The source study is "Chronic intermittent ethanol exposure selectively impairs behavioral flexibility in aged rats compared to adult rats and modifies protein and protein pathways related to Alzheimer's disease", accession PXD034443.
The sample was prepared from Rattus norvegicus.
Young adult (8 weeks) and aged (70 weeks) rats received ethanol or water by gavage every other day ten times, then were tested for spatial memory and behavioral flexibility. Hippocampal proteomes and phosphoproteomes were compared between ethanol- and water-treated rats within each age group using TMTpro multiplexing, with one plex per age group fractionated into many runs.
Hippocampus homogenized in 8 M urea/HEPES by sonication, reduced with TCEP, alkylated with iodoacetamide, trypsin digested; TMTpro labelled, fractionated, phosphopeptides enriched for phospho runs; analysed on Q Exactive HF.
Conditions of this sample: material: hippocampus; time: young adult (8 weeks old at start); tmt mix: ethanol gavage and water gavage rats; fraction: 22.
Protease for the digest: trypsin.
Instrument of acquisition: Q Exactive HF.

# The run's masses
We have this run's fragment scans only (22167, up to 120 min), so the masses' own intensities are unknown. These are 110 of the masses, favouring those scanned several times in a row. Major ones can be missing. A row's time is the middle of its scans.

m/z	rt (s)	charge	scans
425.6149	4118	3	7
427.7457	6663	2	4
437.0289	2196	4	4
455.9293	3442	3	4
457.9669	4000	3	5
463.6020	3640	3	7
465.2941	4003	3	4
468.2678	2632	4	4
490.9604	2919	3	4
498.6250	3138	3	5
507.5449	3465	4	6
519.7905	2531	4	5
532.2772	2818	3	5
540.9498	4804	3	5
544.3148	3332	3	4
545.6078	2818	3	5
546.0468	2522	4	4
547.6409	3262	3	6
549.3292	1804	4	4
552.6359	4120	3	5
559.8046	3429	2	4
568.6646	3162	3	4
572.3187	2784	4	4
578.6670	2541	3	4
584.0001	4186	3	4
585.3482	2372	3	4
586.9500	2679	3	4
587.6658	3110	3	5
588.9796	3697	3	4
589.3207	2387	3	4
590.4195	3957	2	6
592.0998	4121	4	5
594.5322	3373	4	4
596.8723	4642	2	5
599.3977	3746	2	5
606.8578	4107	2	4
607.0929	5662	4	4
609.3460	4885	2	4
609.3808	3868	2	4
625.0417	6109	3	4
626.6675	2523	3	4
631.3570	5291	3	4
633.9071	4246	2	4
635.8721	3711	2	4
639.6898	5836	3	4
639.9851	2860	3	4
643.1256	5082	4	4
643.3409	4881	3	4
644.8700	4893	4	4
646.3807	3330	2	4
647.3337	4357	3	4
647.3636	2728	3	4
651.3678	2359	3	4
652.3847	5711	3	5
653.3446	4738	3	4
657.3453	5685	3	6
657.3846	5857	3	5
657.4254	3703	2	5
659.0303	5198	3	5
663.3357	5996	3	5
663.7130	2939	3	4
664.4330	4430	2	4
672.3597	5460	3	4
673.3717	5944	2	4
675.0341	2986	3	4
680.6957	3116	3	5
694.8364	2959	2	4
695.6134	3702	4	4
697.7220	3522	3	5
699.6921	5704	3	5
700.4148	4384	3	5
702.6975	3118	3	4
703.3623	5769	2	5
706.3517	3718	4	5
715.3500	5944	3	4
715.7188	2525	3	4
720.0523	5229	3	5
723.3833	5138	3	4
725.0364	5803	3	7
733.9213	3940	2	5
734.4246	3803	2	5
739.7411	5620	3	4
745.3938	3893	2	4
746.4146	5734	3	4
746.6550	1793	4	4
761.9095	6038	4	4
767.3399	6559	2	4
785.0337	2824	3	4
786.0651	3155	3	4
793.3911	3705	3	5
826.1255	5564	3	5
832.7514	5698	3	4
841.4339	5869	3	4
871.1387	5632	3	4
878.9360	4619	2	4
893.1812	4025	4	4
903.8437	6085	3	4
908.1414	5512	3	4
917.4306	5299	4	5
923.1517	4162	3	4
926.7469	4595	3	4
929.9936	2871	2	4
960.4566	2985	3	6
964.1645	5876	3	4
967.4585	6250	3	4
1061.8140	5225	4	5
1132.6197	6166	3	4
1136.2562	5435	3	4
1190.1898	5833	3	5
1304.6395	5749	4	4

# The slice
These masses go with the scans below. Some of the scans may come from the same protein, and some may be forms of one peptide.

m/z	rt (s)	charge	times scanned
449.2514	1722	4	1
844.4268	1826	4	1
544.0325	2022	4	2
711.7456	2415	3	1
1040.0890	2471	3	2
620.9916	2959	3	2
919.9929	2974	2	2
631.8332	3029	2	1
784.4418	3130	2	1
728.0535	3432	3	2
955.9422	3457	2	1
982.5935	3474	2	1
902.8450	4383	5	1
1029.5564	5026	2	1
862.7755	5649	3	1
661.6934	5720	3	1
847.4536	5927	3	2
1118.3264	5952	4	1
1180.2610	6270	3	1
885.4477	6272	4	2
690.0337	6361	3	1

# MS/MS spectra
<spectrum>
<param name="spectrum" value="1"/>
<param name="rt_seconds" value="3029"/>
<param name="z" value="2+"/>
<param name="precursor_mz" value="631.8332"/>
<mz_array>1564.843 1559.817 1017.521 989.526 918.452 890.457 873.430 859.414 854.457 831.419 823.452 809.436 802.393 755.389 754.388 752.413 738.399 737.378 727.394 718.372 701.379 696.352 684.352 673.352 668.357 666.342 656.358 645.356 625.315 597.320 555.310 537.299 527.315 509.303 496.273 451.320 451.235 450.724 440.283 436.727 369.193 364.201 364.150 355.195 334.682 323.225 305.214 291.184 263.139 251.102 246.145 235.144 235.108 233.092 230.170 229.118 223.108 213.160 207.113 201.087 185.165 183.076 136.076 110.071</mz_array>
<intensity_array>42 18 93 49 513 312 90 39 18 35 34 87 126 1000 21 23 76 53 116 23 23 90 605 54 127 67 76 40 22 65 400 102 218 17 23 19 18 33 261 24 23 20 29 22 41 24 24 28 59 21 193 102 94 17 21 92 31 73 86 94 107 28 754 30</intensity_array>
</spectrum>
ID: [TMTpro]-SYEAYVLN
Reliability: strong, 95%
Assigned peaks:
| m/z | ion |
|---|---|
| 136.076 | imm Y |
| 183.076 | int(EA-H2O) |
| 185.165 | int(VL-CO) |
| 201.087 | int(EA) |
| 207.113 | int(AY-CO) |
| 213.160 | int(VL) |
| 229.118 | y2-NH3 |
| 235.108 | int(AY) |
| 235.144 | int(YV-CO) |
| 246.145 | y2 |
| 263.139 | int(YV) |
| 305.214 | cleaved tag |
| 364.150 | int(YEA) |
| 527.315 | a2 |
| 537.299 | b2-H2O |
| 555.310 | b2 |
| 656.358 | a3 |
| 666.342 | b3-H2O |
| 684.352 | b3 |
| 727.394 | a4 |
| 737.378 | b4-H2O |
| 755.389 | b4 |
| 890.457 | a5 |
| 918.452 | b5 |
| 989.526 | a6 |
| 1017.521 | b6 |

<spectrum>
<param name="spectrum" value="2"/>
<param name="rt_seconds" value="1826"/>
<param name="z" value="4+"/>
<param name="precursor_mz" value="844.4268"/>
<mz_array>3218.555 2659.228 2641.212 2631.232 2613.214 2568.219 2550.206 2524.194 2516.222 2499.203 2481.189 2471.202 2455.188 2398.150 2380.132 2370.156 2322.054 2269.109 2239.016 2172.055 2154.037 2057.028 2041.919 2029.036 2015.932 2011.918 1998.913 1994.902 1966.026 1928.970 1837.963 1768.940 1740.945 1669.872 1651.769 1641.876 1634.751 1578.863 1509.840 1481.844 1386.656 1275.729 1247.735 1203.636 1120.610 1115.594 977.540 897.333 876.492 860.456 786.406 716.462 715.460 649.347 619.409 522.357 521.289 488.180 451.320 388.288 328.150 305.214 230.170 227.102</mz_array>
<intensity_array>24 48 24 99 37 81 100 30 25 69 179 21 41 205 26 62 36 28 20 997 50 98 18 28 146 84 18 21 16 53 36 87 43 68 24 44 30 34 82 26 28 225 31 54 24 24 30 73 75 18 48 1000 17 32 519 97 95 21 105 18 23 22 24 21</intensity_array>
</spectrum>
ID: [TMTpro]-TDQHGK[TMTpro]PHC[Carbamidomethyl]VC[Carbamidomethyl]QDPETC[Carbamidomethyl]PPAK[TMTpro]
Reliability: very strong, 99%
Assigned peaks:
| m/z | ion |
|---|---|
| 227.102 | int(PE) |
| 305.214 | cleaved tag |
| 328.150 | int(PET) |
| 451.320 | y1 |
| 488.180 | int(PETC[Carbamidomethyl]) |
| 521.289 | b2 |
| 522.357 | y2 |
| 619.409 | y3 |
| 649.347 | b3 |
| 716.462 | y4 |
| 786.406 | b4 |
| 876.492 | y5 |
| 977.540 | y6 |
| 1203.636 | y8 |
| 1247.735 | a6 |
| 1275.729 | b6 |
| 1481.844 | a8 |
| 1509.840 | b8 |
| 1641.876 | a9 |
| 1669.872 | b9 |
| 1740.945 | a10 |
| 1768.940 | b10 |
| 1928.970 | b11 |
| 2029.036 | a12 |
| 2057.028 | b12 |
| 2154.037 | b13-H2O |
| 2172.055 | b13 |
| 2269.109 | b14 |
| 2370.156 | a15 |
| 2380.132 | b15-H2O |
| 2398.150 | b15 |
| 2471.202 | a16 |
| 2481.189 | b16-H2O |
| 2499.203 | b16 |
| 2631.232 | a17 |
| 2641.212 | b17-H2O |
| 2659.228 | b17 |

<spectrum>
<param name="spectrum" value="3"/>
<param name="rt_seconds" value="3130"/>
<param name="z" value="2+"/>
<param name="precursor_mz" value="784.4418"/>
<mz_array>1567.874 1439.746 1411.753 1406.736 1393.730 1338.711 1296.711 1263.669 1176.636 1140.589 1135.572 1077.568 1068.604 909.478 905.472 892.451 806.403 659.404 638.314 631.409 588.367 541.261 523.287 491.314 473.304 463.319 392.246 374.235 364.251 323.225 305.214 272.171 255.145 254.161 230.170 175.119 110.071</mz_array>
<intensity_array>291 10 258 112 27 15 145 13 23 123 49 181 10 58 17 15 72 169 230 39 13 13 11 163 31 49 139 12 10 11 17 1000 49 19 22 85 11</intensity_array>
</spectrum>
ID: [TMTpro]-SVPAPPSQLDPR
Reliability: very strong, 99%
Assigned peaks:
| m/z | ion |
|---|---|
| 175.119 | y1 |
| 254.161 | y2-H2O |
| 255.145 | y2-NH3 |
| 272.171 | y2 |
| 305.214 | cleaved tag |
| 364.251 | a1 |
| 392.246 | b1 |
| 463.319 | a2 |
| 473.304 | b2-H2O |
| 491.314 | b2 |
| 523.287 | int(PPSQL) |
| 541.261 | int(PSQLD) |
| 588.367 | b3 |
| 631.409 | a4 |
| 638.314 | int(PPSQLD) |
| 659.404 | b4 |
| 892.451 | y8-NH3 |
| 909.478 | y8 |
| 1068.604 | b8 |
| 1077.568 | y10 |
| 1176.636 | y11 |
| 1296.711 | b10 |
| 1567.874 | parent |

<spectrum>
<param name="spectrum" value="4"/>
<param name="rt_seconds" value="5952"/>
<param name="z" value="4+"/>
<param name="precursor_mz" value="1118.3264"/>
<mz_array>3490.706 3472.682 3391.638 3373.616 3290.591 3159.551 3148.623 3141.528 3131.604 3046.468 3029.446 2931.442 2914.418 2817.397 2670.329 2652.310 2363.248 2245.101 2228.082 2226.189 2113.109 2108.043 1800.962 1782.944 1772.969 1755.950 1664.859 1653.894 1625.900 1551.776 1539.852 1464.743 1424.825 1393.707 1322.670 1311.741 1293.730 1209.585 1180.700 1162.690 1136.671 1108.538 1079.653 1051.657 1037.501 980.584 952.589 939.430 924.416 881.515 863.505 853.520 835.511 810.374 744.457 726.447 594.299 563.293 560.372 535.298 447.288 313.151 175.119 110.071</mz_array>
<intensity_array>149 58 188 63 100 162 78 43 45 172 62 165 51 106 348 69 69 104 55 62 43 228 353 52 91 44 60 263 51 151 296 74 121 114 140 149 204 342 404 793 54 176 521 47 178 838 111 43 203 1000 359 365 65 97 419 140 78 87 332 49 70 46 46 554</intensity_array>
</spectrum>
ID: [TMTpro]-AALPSHVVTMLDNFPTNLHPMSQLSAAITALNSESNFAR
Reliability: very strong, 99%
Assigned peaks:
| m/z | ion |
|---|---|
| 110.071 | imm H |
| 175.119 | y1 |
| 313.151 | int(PTN) |
| 447.288 | b2 |
| 560.372 | b3 |
| 563.293 | int(PTNLH) |
| 594.299 | y5 |
| 726.447 | b5-H2O |
| 744.457 | b5 |
| 810.374 | y7 |
| 853.520 | a6 |
| 863.505 | b6-H2O |
| 881.515 | b6 |
| 924.416 | y8 |
| 952.589 | a7 |
| 980.584 | b7 |
| 1037.501 | y9 |
| 1051.657 | a8 |
| 1079.653 | b8 |
| 1108.538 | y10 |
| 1162.690 | b9-H2O |
| 1180.700 | b9 |
| 1209.585 | y11 |
| 1293.730 | b10-H2O |
| 1311.741 | b10 |
| 1322.670 | y12 |
| 1393.707 | y13 |
| 1424.825 | b11 |
| 1464.743 | y14 |
| 1539.852 | b12 |
| 1551.776 | y15 |
| 1625.900 | a13 |
| 1653.894 | b13 |
| 1664.859 | y16 |
| 1772.969 | a14 |
| 1782.944 | b14-H2O |
| 1800.962 | b14 |
| 2108.043 | y20 |
| 2113.109 | b17 |
| 2226.189 | b18 |
| 2228.082 | y21-NH3 |
| 2245.101 | y21 |
| 2363.248 | b19 |
| 2652.310 | y25-H2O |
| 2670.329 | y25 |
| 2817.397 | y26 |
| 2914.418 | y27-NH3 |
| 2931.442 | y27 |
| 3029.446 | y28-NH3 |
| 3046.468 | y28 |
| 3131.604 | b27-NH3 |
| 3141.528 | y29-H2O |
| 3148.623 | b27 |
| 3159.551 | y29 |
| 3290.591 | y30 |
| 3373.616 | y31-H2O |
| 3391.638 | y31 |
| 3472.682 | y32-H2O |
| 3490.706 | y32 |

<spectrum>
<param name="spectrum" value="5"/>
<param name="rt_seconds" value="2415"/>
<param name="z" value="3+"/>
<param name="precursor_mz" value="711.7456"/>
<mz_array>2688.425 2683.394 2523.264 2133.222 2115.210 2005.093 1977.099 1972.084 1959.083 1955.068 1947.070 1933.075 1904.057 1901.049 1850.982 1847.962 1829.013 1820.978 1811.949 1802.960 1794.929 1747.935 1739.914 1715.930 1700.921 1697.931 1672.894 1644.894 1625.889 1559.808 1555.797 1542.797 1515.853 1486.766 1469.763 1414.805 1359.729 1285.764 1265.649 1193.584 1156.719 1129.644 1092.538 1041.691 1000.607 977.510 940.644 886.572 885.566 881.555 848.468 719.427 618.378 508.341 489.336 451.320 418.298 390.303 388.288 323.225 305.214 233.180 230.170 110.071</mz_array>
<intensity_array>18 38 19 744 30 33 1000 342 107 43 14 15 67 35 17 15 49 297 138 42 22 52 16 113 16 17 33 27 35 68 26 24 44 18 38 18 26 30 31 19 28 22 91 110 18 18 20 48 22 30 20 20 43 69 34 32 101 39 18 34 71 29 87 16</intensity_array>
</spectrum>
ID: [TMTpro]-IAETEEDTK[TMTpro]GK[TMTpro]
Reliability: very strong, 99%
Assigned peaks:
| m/z | ion |
|---|---|
| 305.214 | cleaved tag |
| 390.303 | a1 |
| 418.298 | b1 |
| 451.320 | y1 |
| 489.336 | b2 |
| 508.341 | y2 |
| 618.378 | b3 |
| 719.427 | b4 |
| 848.468 | b5 |
| 940.644 | y3 |
| 977.510 | b6 |
| 1041.691 | y4 |
| 1092.538 | b7 |
| 1156.719 | y5 |
| 1193.584 | b8 |
| 1285.764 | y6 |
| 1414.805 | y7 |
| 1515.853 | y8 |
| 1625.889 | b9 |
| 1644.894 | y9 |
| 1697.931 | y10-H2O |
| 1715.930 | y10 |
| 2133.222 | parent |

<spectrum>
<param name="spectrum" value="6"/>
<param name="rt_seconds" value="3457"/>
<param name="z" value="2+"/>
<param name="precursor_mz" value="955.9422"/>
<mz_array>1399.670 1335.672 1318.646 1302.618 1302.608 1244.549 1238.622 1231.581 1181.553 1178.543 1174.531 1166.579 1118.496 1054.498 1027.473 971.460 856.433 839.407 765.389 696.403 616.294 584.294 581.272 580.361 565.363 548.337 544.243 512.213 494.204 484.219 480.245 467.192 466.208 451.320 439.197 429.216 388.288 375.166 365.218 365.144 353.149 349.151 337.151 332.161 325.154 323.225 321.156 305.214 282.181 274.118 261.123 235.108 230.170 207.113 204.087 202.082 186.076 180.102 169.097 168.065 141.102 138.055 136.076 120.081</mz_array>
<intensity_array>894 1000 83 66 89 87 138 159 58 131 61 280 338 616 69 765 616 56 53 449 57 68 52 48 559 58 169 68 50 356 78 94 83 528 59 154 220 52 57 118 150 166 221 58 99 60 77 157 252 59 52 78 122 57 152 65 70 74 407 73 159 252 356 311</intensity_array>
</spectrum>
ID: FSGGYPALM[Oxidation]DC[Carbamidomethyl]MNK[TMTpro]
Reliability: very strong, 99%
Assigned peaks:
| m/z | ion |
|---|---|
| 120.081 | imm F |
| 136.076 | imm Y |
| 141.102 | int(PA-CO) |
| 169.097 | int(PA) |
| 202.082 | int(SGG) |
| 207.113 | a2 |
| 235.108 | b2 |
| 261.123 | int(YP) |
| 274.118 | b3-H2O |
| 282.181 | int(PAL) |
| 305.214 | cleaved tag |
| 321.156 | a4 |
| 332.161 | int(YPA) |
| 349.151 | b4 |
| 365.144 | int(SGGY) |
| 375.166 | int(GGYP) |
| 429.216 | int(PALM[Oxidation]) |
| 451.320 | y1 |
| 484.219 | a5 |
| 494.204 | b5-H2O |
| 512.213 | b5 |
| 544.243 | int(PALM[Oxidation]D) |
| 548.337 | y2-NH3 |
| 565.363 | y2 |
| 584.294 | y7-CH4SO++ |
| 616.294 | y7++ |
| 696.403 | y3 |
| 839.407 | y4-NH3 |
| 856.433 | y4 |
| 971.460 | y5 |
| 1054.498 | y6-CH4SO |
| 1118.496 | y6 |
| 1231.581 | y7 |
| 1238.622 | y8-CH4SO |
| 1302.618 | y8 |
| 1335.672 | y9-CH4SO |
| 1399.670 | y9 |

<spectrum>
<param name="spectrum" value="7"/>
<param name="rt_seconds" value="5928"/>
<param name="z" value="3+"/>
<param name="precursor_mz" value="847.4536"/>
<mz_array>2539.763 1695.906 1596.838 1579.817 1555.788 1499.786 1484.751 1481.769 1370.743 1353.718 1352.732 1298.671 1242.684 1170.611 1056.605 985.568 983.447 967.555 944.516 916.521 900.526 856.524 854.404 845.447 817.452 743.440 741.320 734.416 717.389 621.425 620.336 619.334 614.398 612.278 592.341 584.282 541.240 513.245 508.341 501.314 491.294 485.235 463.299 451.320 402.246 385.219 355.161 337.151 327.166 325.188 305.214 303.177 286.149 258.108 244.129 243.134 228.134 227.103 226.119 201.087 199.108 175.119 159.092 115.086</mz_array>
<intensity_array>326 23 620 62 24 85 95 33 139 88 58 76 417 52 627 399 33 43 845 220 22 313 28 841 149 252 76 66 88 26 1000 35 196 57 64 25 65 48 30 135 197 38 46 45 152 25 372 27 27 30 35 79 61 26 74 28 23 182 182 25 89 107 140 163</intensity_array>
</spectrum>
ID: [TMTpro]-WEPQVPEQWAELELVVQR
Reliability: very strong, 99%
Assigned peaks:
| m/z | ion |
|---|---|
| 159.092 | imm W |
| 175.119 | y1 |
| 199.108 | int(EP-CO) |
| 201.087 | int(AE) |
| 226.119 | int(PQ) |
| 227.103 | int(EP) |
| 228.134 | int(QV) |
| 243.134 | int(EL) |
| 258.108 | int(EQ) |
| 286.149 | y2-NH3 |
| 303.177 | y2 |
| 305.214 | cleaved tag |
| 325.188 | int(PQV) |
| 337.151 | int(EPQ-H2O) |
| 355.161 | int(EPQ) |
| 385.219 | y3-NH3 |
| 402.246 | y3 |
| 463.299 | a1 |
| 491.294 | b1 |
| 501.314 | y4 |
| 541.240 | int(PEQW) |
| 592.341 | a2 |
| 612.278 | int(PEQWA) |
| 614.398 | y5 |
| 620.336 | b2 |
| 717.389 | b3 |
| 741.320 | int(PEQWAE) |
| 743.440 | y6 |
| 817.452 | a4 |
| 845.447 | b4 |
| 856.524 | y7 |
| 916.521 | a5 |
| 944.516 | b5 |
| 967.555 | y8-H2O |
| 985.568 | y8 |
| 1056.605 | y9 |
| 1170.611 | b7 |
| 1242.684 | y10 |
| 1298.671 | b8 |
| 1352.732 | y11-H2O |
| 1353.718 | y11-NH3 |
| 1370.743 | y11 |
| 1481.769 | y12-H2O |
| 1484.751 | b9 |
| 1499.786 | y12 |
| 1555.788 | b10 |
| 1579.817 | y13-NH3 |
| 1596.838 | y13 |
| 1695.906 | y14 |

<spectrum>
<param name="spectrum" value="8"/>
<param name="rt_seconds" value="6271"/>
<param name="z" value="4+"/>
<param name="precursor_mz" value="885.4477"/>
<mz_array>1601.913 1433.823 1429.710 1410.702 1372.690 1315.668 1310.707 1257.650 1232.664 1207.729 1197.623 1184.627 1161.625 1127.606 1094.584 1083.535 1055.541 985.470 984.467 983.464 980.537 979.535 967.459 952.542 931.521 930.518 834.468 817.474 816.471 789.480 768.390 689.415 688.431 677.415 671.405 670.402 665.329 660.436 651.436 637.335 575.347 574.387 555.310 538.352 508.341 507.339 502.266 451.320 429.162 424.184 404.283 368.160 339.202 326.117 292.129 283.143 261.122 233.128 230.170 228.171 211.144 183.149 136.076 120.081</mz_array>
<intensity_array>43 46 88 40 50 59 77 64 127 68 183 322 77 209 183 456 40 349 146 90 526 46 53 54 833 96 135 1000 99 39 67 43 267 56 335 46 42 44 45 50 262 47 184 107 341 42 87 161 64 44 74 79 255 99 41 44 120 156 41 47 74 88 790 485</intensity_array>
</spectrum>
ID: [TMTpro]-VGNIEYFGMGGFYGFPLQYYPYYGK[TMTpro]
Reliability: very strong, 99%
Assigned peaks:
| m/z | ion |
|---|---|
| 120.081 | imm F |
| 136.076 | imm Y |
| 183.149 | int(PL-CO) |
| 211.144 | int(PL) |
| 233.128 | int(YP-CO) |
| 261.122 | int(YP) |
| 292.129 | int(QY) |
| 339.202 | int(PLQ) |
| 368.160 | int(YFG) |
| 404.283 | b1 |
| 424.184 | int(YYP) |
| 451.320 | y1 |
| 502.266 | int(PLQY) |
| 508.341 | y2 |
| 575.347 | b3 |
| 660.436 | a4 |
| 665.329 | int(PLQYY) |
| 671.405 | y3 |
| 688.431 | b4 |
| 789.480 | a5 |
| 817.474 | b5 |
| 834.468 | y4 |
| 931.521 | y5 |
| 952.542 | a6 |
| 980.537 | b6 |
| 1055.541 | y14++ |
| 1094.584 | y6 |
| 1127.606 | b7 |
| 1184.627 | b8 |
| 1257.650 | y7 |
| 1315.668 | b9 |
| 1372.690 | b10 |
| 1429.710 | b11 |

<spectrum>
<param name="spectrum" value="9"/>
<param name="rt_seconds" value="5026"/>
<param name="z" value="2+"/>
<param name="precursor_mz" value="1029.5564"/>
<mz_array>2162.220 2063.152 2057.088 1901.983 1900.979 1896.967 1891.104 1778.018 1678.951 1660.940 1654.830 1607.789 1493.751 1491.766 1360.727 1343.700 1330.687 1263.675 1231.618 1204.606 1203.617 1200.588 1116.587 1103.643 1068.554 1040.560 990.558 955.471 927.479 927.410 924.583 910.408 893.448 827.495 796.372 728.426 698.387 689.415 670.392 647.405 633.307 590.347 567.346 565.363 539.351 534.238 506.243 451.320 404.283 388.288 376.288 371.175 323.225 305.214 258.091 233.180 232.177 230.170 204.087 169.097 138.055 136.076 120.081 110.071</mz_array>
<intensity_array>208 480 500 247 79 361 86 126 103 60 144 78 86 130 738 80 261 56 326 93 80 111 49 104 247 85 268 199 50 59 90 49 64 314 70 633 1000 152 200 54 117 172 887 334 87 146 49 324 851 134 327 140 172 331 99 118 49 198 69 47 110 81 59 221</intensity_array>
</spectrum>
ID: [TMTpro]-VYMPC[Carbamidomethyl]LYVYNK[TMTpro]
Reliability: very strong, 99%
Assigned peaks:
| m/z | ion |
|---|---|
| 136.076 | imm Y |
| 258.091 | int(PC[Carbamidomethyl]) |
| 305.214 | cleaved tag |
| 371.175 | int(PC[Carbamidomethyl]L) |
| 376.288 | a1 |
| 404.283 | b1 |
| 451.320 | y1 |
| 534.238 | int(PC[Carbamidomethyl]LY) |
| 539.351 | a2 |
| 565.363 | y2 |
| 567.346 | b2 |
| 633.307 | int(PC[Carbamidomethyl]LYV) |
| 670.392 | a3 |
| 698.387 | b3 |
| 728.426 | y3 |
| 796.372 | int(PC[Carbamidomethyl]LYVY) |
| 827.495 | y4 |
| 927.479 | a5 |
| 955.471 | b5 |
| 990.558 | y5 |
| 1040.560 | a6 |
| 1068.554 | b6 |
| 1103.643 | y6 |
| 1203.617 | a7 |
| 1231.618 | b7 |
| 1263.675 | y7 |
| 1330.687 | b8 |
| 1343.700 | y8-NH3 |
| 1360.727 | y8 |
| 1491.766 | y9 |
| 1493.751 | b9 |
| 1607.789 | b10 |
| 1654.830 | y10 |

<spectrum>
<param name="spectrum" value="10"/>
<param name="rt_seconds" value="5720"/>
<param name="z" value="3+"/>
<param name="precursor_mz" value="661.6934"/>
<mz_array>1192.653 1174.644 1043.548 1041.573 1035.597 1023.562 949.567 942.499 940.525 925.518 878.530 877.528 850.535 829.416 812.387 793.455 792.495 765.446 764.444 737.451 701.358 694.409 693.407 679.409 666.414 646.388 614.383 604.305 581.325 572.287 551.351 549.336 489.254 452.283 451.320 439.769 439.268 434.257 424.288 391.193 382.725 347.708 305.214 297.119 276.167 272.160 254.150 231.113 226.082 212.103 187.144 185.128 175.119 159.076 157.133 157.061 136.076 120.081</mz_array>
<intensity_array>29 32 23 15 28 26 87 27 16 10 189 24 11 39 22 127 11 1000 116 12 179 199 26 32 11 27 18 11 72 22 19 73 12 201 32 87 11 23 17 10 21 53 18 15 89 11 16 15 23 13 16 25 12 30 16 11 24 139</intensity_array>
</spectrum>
ID: [TMTpro]-FPPFFTLQPNVDTR
Reliability: very strong, 99%
Assigned peaks:
| m/z | ion |
|---|---|
| 120.081 | imm F |
| 175.119 | y1 |
| 276.167 | y2 |
| 305.214 | cleaved tag |
| 391.193 | y3 |
| 424.288 | a1 |
| 452.283 | b1 |
| 549.336 | b2 |
| 604.305 | y5 |
| 646.388 | b3 |
| 701.358 | y6 |
| 793.455 | b4 |
| 812.387 | y7-NH3 |
| 829.416 | y7 |
| 940.525 | b5 |
| 942.499 | y8 |
| 1023.562 | b6-H2O |
| 1041.573 | b6 |
| 1043.548 | y9 |

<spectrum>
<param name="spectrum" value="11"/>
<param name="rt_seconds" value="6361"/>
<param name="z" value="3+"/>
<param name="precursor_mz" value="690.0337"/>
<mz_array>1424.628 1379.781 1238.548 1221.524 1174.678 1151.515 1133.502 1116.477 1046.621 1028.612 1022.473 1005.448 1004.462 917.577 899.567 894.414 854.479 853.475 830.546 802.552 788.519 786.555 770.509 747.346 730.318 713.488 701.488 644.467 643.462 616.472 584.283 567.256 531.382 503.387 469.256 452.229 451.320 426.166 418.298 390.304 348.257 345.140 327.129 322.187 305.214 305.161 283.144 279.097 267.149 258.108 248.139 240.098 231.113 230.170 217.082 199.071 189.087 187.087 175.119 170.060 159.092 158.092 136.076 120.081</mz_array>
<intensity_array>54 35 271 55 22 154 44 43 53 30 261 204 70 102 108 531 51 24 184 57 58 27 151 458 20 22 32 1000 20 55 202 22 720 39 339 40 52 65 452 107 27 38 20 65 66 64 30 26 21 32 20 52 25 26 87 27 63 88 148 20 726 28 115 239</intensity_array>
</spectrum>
ID: [TMTpro]-IILWSEQFYDFFR
Reliability: very strong, 99%
Assigned peaks:
| m/z | ion |
|---|---|
| 120.081 | imm F |
| 136.076 | imm Y |
| 158.092 | y1-NH3 |
| 159.092 | imm W |
| 175.119 | y1 |
| 189.087 | int(SE-CO) |
| 199.071 | int(SE-H2O) |
| 217.082 | int(SE) |
| 240.098 | int(EQ-H2O) |
| 258.108 | int(EQ) |
| 279.097 | int(YD) |
| 305.161 | y2-NH3 |
| 305.214 | cleaved tag |
| 322.187 | y2 |
| 327.129 | int(SEQ-H2O) |
| 345.140 | int(SEQ) |
| 390.304 | a1 |
| 418.298 | b1 |
| 426.166 | int(FYD) |
| 452.229 | y3-NH3 |
| 469.256 | y3 |
| 503.387 | a2 |
| 531.382 | b2 |
| 567.256 | y4-NH3 |
| 584.283 | y4 |
| 616.472 | a3 |
| 644.467 | b3 |
| 730.318 | y5-NH3 |
| 747.346 | y5 |
| 802.552 | a4 |
| 830.546 | b4 |
| 894.414 | y6 |
| 899.567 | b5-H2O |
| 917.577 | b5 |
| 1004.462 | y7-H2O |
| 1005.448 | y7-NH3 |
| 1022.473 | y7 |
| 1028.612 | b6-H2O |
| 1046.621 | b6 |
| 1133.502 | y8-H2O |
| 1151.515 | y8 |
| 1174.678 | b7 |
| 1221.524 | y9-NH3 |
| 1238.548 | y9 |
| 1424.628 | y10 |

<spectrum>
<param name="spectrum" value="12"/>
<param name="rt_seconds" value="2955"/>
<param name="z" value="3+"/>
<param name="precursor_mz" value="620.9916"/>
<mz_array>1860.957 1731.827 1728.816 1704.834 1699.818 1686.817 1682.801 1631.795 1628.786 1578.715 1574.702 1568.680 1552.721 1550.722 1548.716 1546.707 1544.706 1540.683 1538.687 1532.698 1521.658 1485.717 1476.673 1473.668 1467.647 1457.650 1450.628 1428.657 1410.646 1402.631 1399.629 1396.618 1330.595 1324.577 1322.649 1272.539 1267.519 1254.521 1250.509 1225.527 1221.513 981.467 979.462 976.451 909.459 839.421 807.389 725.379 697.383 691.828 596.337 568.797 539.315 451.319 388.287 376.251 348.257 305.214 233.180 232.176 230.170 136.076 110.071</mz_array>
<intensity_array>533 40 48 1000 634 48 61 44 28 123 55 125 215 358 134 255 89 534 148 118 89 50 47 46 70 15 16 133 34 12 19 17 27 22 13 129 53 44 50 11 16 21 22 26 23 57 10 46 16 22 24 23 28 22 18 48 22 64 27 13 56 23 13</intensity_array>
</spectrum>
ID: [TMTpro]-AYGENIGYSEK[TMTpro] + a sodium ion in place of a proton (+21.982 Da) (site open)
Reliability: weak, 40%
Assigned peaks:
| m/z | ion |
|---|---|
| 136.076 | imm Y |
| 305.214 | cleaved tag |
| 348.257 | a1 |
| 376.251 | b1 |
| 451.319 | y1 |
| 539.315 | b2 |
| 568.797 | y7++ |
| 596.337 | b3 |
| 697.383 | a4 |
| 725.379 | b4 |
| 839.421 | b5 |
| 909.459 | y5 |
| 1322.649 | y9 |
| 1410.646 | b10 |
| 1485.717 | y10 |
| 1860.957 | parent |

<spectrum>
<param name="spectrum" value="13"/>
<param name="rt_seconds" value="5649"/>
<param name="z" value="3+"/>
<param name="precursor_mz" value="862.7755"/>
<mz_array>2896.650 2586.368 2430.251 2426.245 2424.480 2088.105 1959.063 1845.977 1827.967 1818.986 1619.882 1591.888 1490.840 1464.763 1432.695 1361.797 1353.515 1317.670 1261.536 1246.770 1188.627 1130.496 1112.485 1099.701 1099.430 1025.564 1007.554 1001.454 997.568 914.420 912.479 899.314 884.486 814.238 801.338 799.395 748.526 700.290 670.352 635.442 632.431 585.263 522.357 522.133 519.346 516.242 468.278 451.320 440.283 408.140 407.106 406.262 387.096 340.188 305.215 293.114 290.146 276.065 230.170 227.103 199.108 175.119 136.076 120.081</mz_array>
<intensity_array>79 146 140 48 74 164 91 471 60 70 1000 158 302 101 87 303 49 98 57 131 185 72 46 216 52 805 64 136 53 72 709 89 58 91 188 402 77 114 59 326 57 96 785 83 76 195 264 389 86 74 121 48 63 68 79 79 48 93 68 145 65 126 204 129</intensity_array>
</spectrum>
ID: [TMTpro]-YW[Oxidation]ELIYEDC[Carbamidomethyl]MDLIAK[TMTpro]
Reliability: strong, 90%
Assigned peaks:
| m/z | ion |
|---|---|
| 136.076 | imm Y |
| 276.065 | int(DC[Carbamidomethyl]) |
| 293.114 | int(YE) |
| 305.215 | cleaved tag |
| 407.106 | int(DC[Carbamidomethyl]M) |
| 408.140 | int(YED) |
| 440.283 | a1 |
| 451.320 | y1 |
| 468.278 | b1 |
| 522.133 | int(DC[Carbamidomethyl]MD) |
| 522.357 | y2 |
| 635.442 | y3 |
| 670.352 | b2 |
| 748.526 | y4 |
| 799.395 | b3 |
| 884.486 | a4 |
| 912.479 | b4 |
| 997.568 | a5 |
| 1007.554 | b5-H2O |
| 1025.564 | b5 |
| 1188.627 | b6 |
| 1317.670 | b7 |
| 1432.695 | b8 |

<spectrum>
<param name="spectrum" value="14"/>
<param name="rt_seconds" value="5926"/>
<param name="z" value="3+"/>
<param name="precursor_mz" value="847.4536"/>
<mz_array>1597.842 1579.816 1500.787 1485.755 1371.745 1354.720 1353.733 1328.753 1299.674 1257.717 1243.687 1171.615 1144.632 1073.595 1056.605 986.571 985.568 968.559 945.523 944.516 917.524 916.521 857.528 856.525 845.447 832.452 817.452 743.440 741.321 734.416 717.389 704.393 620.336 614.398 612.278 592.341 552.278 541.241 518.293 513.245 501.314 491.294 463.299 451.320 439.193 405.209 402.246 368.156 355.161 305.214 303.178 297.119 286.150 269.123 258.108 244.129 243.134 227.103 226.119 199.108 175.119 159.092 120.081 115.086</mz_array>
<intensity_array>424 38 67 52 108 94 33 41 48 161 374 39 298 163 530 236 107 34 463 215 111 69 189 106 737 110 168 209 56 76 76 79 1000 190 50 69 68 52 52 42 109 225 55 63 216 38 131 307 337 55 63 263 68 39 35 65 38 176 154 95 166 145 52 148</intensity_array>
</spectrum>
The same precursor as scan 7 and at about the same time. Shared peaks include that scan's y2, y3, y4, y5, y6, y7, y8 and y9.
ID: [TMTpro]-WEPQVPEQWAELELVVQR
Reliability: very strong, 99%
Assigned peaks:
| m/z | ion |
|---|---|
| 159.092 | imm W |
| 175.119 | y1 |
| 199.108 | int(EP-CO) |
| 226.119 | int(PQ) |
| 227.103 | int(EP) |
| 243.134 | int(EL) |
| 258.108 | int(EQ) |
| 286.150 | y2-NH3 |
| 303.178 | y2 |
| 305.214 | cleaved tag |
| 355.161 | int(EPQ) |
| 402.246 | y3 |
| 463.299 | a1 |
| 491.294 | b1 |
| 501.314 | y4 |
| 541.241 | int(PEQW) |
| 592.341 | a2 |
| 612.278 | int(PEQWA) |
| 614.398 | y5 |
| 620.336 | b2 |
| 717.389 | b3 |
| 741.321 | int(PEQWAE) |
| 743.440 | y6 |
| 817.452 | a4 |
| 845.447 | b4 |
| 856.525 | y7 |
| 916.521 | a5 |
| 944.516 | b5 |
| 985.568 | y8 |
| 1056.605 | y9 |
| 1579.816 | y13-NH3 |

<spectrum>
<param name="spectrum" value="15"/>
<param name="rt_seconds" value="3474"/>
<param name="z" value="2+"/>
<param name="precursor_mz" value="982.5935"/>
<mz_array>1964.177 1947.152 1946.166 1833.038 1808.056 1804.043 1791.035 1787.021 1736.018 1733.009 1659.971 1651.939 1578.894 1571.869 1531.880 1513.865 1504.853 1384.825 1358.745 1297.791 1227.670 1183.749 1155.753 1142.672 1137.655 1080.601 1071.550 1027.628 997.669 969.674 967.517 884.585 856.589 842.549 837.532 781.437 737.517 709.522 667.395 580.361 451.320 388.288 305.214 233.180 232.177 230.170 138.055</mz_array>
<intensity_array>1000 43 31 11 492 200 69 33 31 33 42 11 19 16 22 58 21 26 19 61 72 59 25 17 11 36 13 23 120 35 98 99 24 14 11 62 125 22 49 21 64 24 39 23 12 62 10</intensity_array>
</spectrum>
ID: [TMTpro]-K[TMTpro]FIWNSEK[TMTpro]
Reliability: very strong, 99%
Assigned peaks:
| m/z | ion |
|---|---|
| 305.214 | cleaved tag |
| 451.320 | y1 |
| 580.361 | y2 |
| 667.395 | y3 |
| 709.522 | a1 |
| 737.517 | b1 |
| 781.437 | y4 |
| 856.589 | a2 |
| 884.585 | b2 |
| 967.517 | y5 |
| 969.674 | a3 |
| 997.669 | b3 |
| 1080.601 | y6 |
| 1155.753 | a4 |
| 1183.749 | b4 |
| 1227.670 | y7 |
| 1297.791 | b5 |
| 1384.825 | b6 |
| 1513.865 | b7 |
| 1964.177 | parent |

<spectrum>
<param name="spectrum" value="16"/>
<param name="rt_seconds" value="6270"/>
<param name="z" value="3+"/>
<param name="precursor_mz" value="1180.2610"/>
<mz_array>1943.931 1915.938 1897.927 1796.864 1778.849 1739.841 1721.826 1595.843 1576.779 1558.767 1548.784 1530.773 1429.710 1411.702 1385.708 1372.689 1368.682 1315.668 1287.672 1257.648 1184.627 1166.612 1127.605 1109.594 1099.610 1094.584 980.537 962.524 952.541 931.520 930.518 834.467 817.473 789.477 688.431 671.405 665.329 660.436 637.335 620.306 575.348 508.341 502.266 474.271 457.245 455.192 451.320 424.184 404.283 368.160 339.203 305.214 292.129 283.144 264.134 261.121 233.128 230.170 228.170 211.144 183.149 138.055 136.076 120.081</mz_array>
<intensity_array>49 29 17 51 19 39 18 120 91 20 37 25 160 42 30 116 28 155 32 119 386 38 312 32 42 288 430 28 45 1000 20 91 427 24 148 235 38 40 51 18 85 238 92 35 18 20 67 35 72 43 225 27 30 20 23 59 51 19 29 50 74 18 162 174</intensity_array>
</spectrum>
Same neutral mass as scan 8, at another charge and at about the same time. Recurring here: scan 8's b11, y1, y2, y3, y4, y5, y6 and y7.
ID: [TMTpro]-VGNIEYFGMGGFYGFPLQYYPYYGK[TMTpro]
Reliability: very strong, 99%
Assigned peaks:
| m/z | ion |
|---|---|
| 120.081 | imm F |
| 136.076 | imm Y |
| 183.149 | int(PL-CO) |
| 211.144 | int(PL) |
| 233.128 | int(YP-CO) |
| 261.121 | int(YP) |
| 264.134 | int(QY-CO) |
| 292.129 | int(QY) |
| 305.214 | cleaved tag |
| 339.203 | int(PLQ) |
| 368.160 | int(YFG) |
| 404.283 | b1 |
| 424.184 | int(YYP) |
| 451.320 | y1 |
| 455.192 | int(QYY) |
| 502.266 | int(PLQY) |
| 508.341 | y2 |
| 575.348 | b3 |
| 660.436 | a4 |
| 665.329 | int(PLQYY) |
| 671.405 | y3 |
| 688.431 | b4 |
| 789.477 | a5 |
| 817.473 | b5 |
| 834.467 | y4 |
| 931.520 | y5 |
| 952.541 | a6 |
| 962.524 | b6-H2O |
| 980.537 | b6 |
| 1094.584 | y6 |
| 1099.610 | a7 |
| 1109.594 | b7-H2O |
| 1127.605 | b7 |
| 1166.612 | b8-H2O |
| 1184.627 | b8 |
| 1257.648 | y7 |
| 1287.672 | a9 |
| 1315.668 | b9 |
| 1368.682 | y8-NH3 |
| 1372.689 | b10 |
| 1385.708 | y8 |
| 1411.702 | b11-H2O |
| 1429.710 | b11 |
| 1548.784 | a12 |
| 1558.767 | b12-H2O |
| 1576.779 | b12 |
| 1595.843 | y10 |
| 1721.826 | b13-H2O |
| 1739.841 | b13 |
| 1778.849 | b14-H2O |
| 1796.864 | b14 |
| 1915.938 | a15 |
| 1943.931 | b15 |

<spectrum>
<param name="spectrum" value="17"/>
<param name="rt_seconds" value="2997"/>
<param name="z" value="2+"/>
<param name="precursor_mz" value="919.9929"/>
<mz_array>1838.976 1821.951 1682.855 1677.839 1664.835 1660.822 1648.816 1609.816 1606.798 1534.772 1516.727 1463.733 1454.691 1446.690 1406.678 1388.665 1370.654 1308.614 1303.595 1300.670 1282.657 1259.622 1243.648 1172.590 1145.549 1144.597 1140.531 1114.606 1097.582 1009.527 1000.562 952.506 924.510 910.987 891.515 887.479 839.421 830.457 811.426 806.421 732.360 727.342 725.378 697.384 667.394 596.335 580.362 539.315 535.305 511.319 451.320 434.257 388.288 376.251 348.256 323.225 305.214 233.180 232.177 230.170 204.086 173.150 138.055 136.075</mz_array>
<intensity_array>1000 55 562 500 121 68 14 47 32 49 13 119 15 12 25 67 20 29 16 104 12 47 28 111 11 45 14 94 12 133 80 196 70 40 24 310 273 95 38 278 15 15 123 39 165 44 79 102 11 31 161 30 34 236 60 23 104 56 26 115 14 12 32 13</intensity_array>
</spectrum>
ID: [TMTpro]-AYGENIGYSEK[TMTpro]
Reliability: very strong, 99%
Assigned peaks:
| m/z | ion |
|---|---|
| 136.075 | imm Y |
| 305.214 | cleaved tag |
| 348.256 | a1 |
| 376.251 | b1 |
| 451.320 | y1 |
| 511.319 | a2 |
| 539.315 | b2 |
| 580.362 | y2 |
| 596.335 | b3 |
| 667.394 | y3 |
| 697.384 | a4 |
| 725.378 | b4 |
| 811.426 | a5 |
| 830.457 | y4 |
| 839.421 | b5 |
| 887.479 | y5 |
| 910.987 | parent-H2O++ |
| 924.510 | a6 |
| 952.506 | b6 |
| 1000.562 | y6 |
| 1009.527 | b7 |
| 1097.582 | y7-NH3 |
| 1114.606 | y7 |
| 1144.597 | a8 |
| 1172.590 | b8 |
| 1243.648 | y8 |
| 1259.622 | b9 |
| 1282.657 | y9-H2O |
| 1300.670 | y9 |
| 1370.654 | b10-H2O |
| 1388.665 | b10 |
| 1463.733 | y10 |
| 1838.976 | parent |

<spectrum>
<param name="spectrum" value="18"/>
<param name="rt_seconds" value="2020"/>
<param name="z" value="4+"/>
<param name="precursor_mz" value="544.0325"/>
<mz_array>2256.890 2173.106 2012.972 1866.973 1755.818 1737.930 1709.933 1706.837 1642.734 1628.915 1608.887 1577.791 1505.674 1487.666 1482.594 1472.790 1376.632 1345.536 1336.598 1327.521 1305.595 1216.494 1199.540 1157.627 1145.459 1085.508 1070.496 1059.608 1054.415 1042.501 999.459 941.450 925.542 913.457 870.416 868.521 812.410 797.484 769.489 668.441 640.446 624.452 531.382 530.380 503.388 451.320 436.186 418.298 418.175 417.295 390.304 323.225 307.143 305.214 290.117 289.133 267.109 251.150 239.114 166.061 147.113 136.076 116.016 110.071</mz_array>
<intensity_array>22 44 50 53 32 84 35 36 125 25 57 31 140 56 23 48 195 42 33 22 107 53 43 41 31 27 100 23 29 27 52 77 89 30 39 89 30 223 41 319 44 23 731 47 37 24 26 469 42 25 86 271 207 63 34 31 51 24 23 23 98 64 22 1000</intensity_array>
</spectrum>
ID: [TMTpro]-IIHEAGYSEEEC[Carbamidomethyl]K[TMTpro]
Reliability: very strong, 99%
Assigned peaks:
| m/z | ion |
|---|---|
| 110.071 | imm H |
| 136.076 | imm Y |
| 239.114 | int(HE-CO) |
| 251.150 | int(IH) |
| 267.109 | int(HE) |
| 305.214 | cleaved tag |
| 390.304 | a1 |
| 418.298 | b1 |
| 451.320 | y1 |
| 503.388 | a2 |
| 531.382 | b2 |
| 640.446 | a3 |
| 668.441 | b3 |
| 769.489 | a4 |
| 797.484 | b4 |
| 868.521 | b5 |
| 925.542 | b6 |
| 1085.508 | y6 |
| 1157.627 | b8-H2O |
| 1305.595 | y8 |
| 1376.632 | y9 |
| 1487.666 | y10-H2O |
| 1505.674 | y10 |
| 1642.734 | y11 |
| 1755.818 | y12 |
| 2173.106 | parent |

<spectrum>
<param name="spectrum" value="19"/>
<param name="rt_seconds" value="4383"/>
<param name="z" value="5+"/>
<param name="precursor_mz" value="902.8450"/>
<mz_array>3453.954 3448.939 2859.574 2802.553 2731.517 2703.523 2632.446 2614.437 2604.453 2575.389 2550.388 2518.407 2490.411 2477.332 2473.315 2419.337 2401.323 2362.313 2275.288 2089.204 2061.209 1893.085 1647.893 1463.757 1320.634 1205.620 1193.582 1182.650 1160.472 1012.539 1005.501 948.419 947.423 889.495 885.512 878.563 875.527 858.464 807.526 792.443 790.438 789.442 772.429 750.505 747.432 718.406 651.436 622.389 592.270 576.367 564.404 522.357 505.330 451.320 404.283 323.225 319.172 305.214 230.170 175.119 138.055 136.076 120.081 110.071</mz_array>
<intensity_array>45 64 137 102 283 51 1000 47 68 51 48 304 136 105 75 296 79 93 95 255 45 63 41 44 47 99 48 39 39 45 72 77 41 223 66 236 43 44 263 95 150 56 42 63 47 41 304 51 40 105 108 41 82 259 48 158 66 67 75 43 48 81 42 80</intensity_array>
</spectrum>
ID: [TMTpro]-AAEAAASAYYNPGNPHNVYMPTSQPPPPPYYPPEDK[TMTpro]
Reliability: weak, 60%
Assigned peaks:
| m/z | ion |
|---|---|
| 110.071 | imm H |
| 136.076 | imm Y |
| 305.214 | cleaved tag |
| 451.320 | y1 |
| 718.406 | b5 |
| 789.442 | b6 |
| 792.443 | y4 |
| 858.464 | b7-H2O |
| 889.495 | y5 |

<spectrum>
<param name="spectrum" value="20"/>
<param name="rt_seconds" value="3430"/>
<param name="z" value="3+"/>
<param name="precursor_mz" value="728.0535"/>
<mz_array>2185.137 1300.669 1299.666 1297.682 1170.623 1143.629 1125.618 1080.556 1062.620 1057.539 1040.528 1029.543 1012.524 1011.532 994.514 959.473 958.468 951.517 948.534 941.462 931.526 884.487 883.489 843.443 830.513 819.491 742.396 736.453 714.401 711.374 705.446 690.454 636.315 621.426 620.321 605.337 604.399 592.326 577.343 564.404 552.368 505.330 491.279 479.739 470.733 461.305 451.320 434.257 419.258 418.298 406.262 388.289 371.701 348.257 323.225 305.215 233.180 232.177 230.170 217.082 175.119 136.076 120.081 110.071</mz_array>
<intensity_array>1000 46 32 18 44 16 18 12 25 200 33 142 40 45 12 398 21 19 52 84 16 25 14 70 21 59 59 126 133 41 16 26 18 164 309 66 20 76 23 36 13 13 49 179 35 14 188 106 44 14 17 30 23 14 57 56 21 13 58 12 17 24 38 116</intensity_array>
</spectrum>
ID: [TMTpro]-NWHTDVIEM[Oxidation]N[Deamidated]GIK[TMTpro]
Reliability: very strong, 99%
Assigned peaks:
| m/z | ion |
|---|---|
| 110.071 | imm H |
| 305.215 | cleaved tag |
| 371.701 | b3++ |
| 419.258 | b1 |
| 451.320 | y1 |
| 470.733 | b5-H2O++ |
| 479.739 | b5++ |
| 564.404 | y2 |
| 577.343 | a2 |
| 604.399 | y3-NH3 |
| 605.337 | b2 |
| 621.426 | y3 |
| 714.401 | a3 |
| 736.453 | y4 |
| 742.396 | b3 |
| 819.491 | y5-CH4SO |
| 843.443 | b4 |
| 883.489 | y5 |
| 948.534 | y6-CH4SO |
| 958.468 | b5 |
| 994.514 | y6-H2O |
| 1012.524 | y6 |
| 1029.543 | a6 |
| 1057.539 | b6 |
| 1125.618 | y7 |
| 1170.623 | b7 |
| 1299.666 | b8 |
| 1300.669 | b8 13C |

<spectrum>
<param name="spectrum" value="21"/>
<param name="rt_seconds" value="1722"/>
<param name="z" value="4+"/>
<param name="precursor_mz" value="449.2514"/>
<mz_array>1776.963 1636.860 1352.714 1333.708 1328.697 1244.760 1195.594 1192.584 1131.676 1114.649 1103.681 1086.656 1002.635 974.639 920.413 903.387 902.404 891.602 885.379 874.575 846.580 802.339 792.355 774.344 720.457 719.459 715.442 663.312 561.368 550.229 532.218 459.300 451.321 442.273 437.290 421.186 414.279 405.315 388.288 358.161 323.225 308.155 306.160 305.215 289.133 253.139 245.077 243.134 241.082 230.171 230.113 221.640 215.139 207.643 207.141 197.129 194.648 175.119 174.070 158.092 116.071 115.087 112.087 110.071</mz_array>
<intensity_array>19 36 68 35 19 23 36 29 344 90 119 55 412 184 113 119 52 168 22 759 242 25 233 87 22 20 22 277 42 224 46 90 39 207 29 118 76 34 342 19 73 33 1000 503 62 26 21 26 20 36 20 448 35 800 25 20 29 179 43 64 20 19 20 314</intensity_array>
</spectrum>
ID: [TMTpro]-HK[TMTpro]QELEDMR
Reliability: very strong, 99%
Assigned peaks:
| m/z | ion |
|---|---|
| 110.071 | imm H |
| 112.087 | imm R-NH3 |
| 158.092 | y1-NH3 |
| 175.119 | y1 |
| 215.139 | int(EL-CO) |
| 221.640 | b1++ |
| 243.134 | int(EL) |
| 245.077 | int(ED) |
| 289.133 | y2-NH3 |
| 305.215 | cleaved tag |
| 306.160 | y2 |
| 358.161 | int(LED) |
| 414.279 | a1 |
| 421.186 | y3 |
| 442.273 | b1 |
| 532.218 | y4-H2O |
| 550.229 | y4 |
| 561.368 | int(K[TMTpro]Q) |
| 663.312 | y5 |
| 774.344 | y6-H2O |
| 792.355 | y6 |
| 846.580 | a2 |
| 874.575 | b2 |
| 902.404 | y7-H2O |
| 903.387 | y7-NH3 |
| 920.413 | y7 |
| 974.639 | a3 |
| 1002.635 | b3 |
| 1103.681 | a4 |
| 1114.649 | b4-NH3 |
| 1131.676 | b4 |
| 1244.760 | b5 |
| 1352.714 | y8 |

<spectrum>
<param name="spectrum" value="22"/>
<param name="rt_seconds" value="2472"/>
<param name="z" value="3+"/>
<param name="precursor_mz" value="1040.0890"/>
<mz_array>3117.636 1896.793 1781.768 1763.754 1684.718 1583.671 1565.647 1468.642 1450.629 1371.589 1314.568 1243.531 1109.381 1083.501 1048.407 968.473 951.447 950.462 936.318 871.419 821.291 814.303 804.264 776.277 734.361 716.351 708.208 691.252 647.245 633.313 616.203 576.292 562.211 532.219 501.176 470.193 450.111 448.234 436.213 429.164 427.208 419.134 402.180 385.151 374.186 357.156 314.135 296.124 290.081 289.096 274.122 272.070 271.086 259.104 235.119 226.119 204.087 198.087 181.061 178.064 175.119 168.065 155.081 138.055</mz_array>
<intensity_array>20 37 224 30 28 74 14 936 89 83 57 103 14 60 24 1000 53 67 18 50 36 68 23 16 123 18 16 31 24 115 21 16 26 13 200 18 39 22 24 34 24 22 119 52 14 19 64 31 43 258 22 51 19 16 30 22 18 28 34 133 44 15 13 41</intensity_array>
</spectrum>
ID: C[Carbamidomethyl]QLC[Carbamidomethyl]EC[Carbamidomethyl]SGNIDPTDPGAC[Carbamidomethyl]DPHTGQC[Carbamidomethyl]LR
Reliability: very strong, 99%
Assigned peaks:
| m/z | ion |
|---|---|
| 155.081 | int(PG) |
| 175.119 | y1 |
| 226.119 | int(PGA) |
| 235.119 | int(PH) |
| 259.104 | int(SGN) |
| 271.086 | b2-H2O |
| 272.070 | b2-NH3 |
| 274.122 | int(LC[Carbamidomethyl]) |
| 289.096 | b2 |
| 290.081 | int(C[Carbamidomethyl]E) |
| 296.124 | int(DPT-H2O) |
| 314.135 | int(DPT) |
| 374.186 | a3 |
| 385.151 | b3-NH3 |
| 402.180 | b3 |
| 419.134 | int(C[Carbamidomethyl]SGN) |
| 427.208 | y7-H2O++ |
| 429.164 | int(DPTD) |
| 436.213 | y7++ |
| 448.234 | y3 |
| 450.111 | int(C[Carbamidomethyl]EC[Carbamidomethyl]) |
| 501.176 | int(PGAC[Carbamidomethyl]D) |
| 562.211 | b4 |
| 576.292 | y4 |
| 633.313 | y5 |
| 691.252 | b5 |
| 716.351 | y6-H2O |
| 734.361 | y6 |
| 871.419 | y7 |
| 950.462 | y8-H2O |
| 951.447 | y8-NH3 |
| 968.473 | y8 |
| 1083.501 | y9 |
| 1109.381 | b9 |
| 1243.531 | y10 |
| 1314.568 | y11 |
| 1371.589 | y12 |
| 1450.629 | y13-H2O |
| 1468.642 | y13 |
| 1565.647 | y14-H2O |
| 1583.671 | y14 |
| 1684.718 | y15 |
| 1763.754 | y16-H2O |
| 1781.768 | y16 |
| 1896.793 | y17 |

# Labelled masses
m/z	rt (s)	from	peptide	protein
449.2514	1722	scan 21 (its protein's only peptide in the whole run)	[TMTpro]-HK[TMTpro]QELEDMR	Ccdc91 (rests on one peptide)
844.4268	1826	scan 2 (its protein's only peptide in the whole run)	[TMTpro]-TDQHGK[TMTpro]PHC[Carbamidomethyl]VC[Carbamidomethyl]QDPETC[Carbamidomethyl]PPAK[TMTpro]	Sparcl1 (rests on one peptide)
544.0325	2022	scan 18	[TMTpro]-IIHEAGYSEEEC[Carbamidomethyl]K[TMTpro]	Gnai1
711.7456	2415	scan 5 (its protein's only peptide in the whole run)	[TMTpro]-IAETEEDTK[TMTpro]GK[TMTpro]	Frmpd4 (rests on one peptide)
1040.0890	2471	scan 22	C[Carbamidomethyl]QLC[Carbamidomethyl]EC[Carbamidomethyl]SGNIDPTDPGAC[Carbamidomethyl]DPHTGQC[Carbamidomethyl]LR	Lamb2
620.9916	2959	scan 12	[TMTpro]-AYGENIGYSEK[TMTpro] plus a sodium ion in place of a proton (+21.982 Da), site not determined (only a guess)	Atp1b1, if the peptide is right
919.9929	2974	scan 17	[TMTpro]-AYGENIGYSEK[TMTpro]	Atp1b1
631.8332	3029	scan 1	[TMTpro]-SYEAYVLN	Atp1b1
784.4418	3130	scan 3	[TMTpro]-SVPAPPSQLDPR	Ppp1r1b
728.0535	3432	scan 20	[TMTpro]-NWHTDVIEM[Oxidation]N[Deamidated]GIK[TMTpro]	Abr
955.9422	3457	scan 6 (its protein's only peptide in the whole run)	FSGGYPALM[Oxidation]DC[Carbamidomethyl]MNK[TMTpro]	Nipsnap1 (rests on one peptide)
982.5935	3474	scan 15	[TMTpro]-K[TMTpro]FIWNSEK[TMTpro]	Atp1b1
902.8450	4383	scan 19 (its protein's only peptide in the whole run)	[TMTpro]-AAEAAASAYYNPGNPHNVYMPTSQPPPPPYYPPEDK[TMTpro] (uncertain)	Wbp2, if the peptide is right (rests on one peptide)
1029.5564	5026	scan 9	[TMTpro]-VYMPC[Carbamidomethyl]LYVYNK[TMTpro]	Drg2
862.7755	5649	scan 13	[TMTpro]-YW[Oxidation]ELIYEDC[Carbamidomethyl]MDLIAK[TMTpro]	Cs
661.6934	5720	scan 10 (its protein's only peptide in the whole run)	[TMTpro]-FPPFFTLQPNVDTR	Serine/threonine-protein kinase WNK4 (A4D0F6) (rests on one peptide)
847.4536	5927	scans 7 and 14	[TMTpro]-WEPQVPEQWAELELVVQR	Lamb2
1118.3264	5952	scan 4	[TMTpro]-AALPSHVVTMLDNFPTNLHPMSQLSAAITALNSESNFAR	Cs
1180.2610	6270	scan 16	[TMTpro]-VGNIEYFGMGGFYGFPLQYYPYYGK[TMTpro]	Atp1b1
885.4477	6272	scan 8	[TMTpro]-VGNIEYFGMGGFYGFPLQYYPYYGK[TMTpro]	Atp1b1
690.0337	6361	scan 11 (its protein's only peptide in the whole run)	[TMTpro]-IILWSEQFYDFFR	Cab39 (rests on one peptide)

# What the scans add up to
- Scans 1, 8, 15, 16 and 17: 4 peptides of Sodium/potassium-transporting ATPase subunit beta-1 (Atp1b1, P07340). These scans cover residues 14-21, 97-104, 225-249 and 279-289 of its 304 residues. Scan 12 may belong here too.
- Scans 4 and 13: 2 peptides of Citrate synthase, mitochondrial (Cs, Q8VHF5). These scans cover residues 145-183 and 194-208 of its 466 residues.
- Scans 7, 14 and 22: 2 peptides of Laminin subunit beta-2 (Lamb2, P15800). These scans cover residues 630-647 and 986-1012 of its 1801 residues.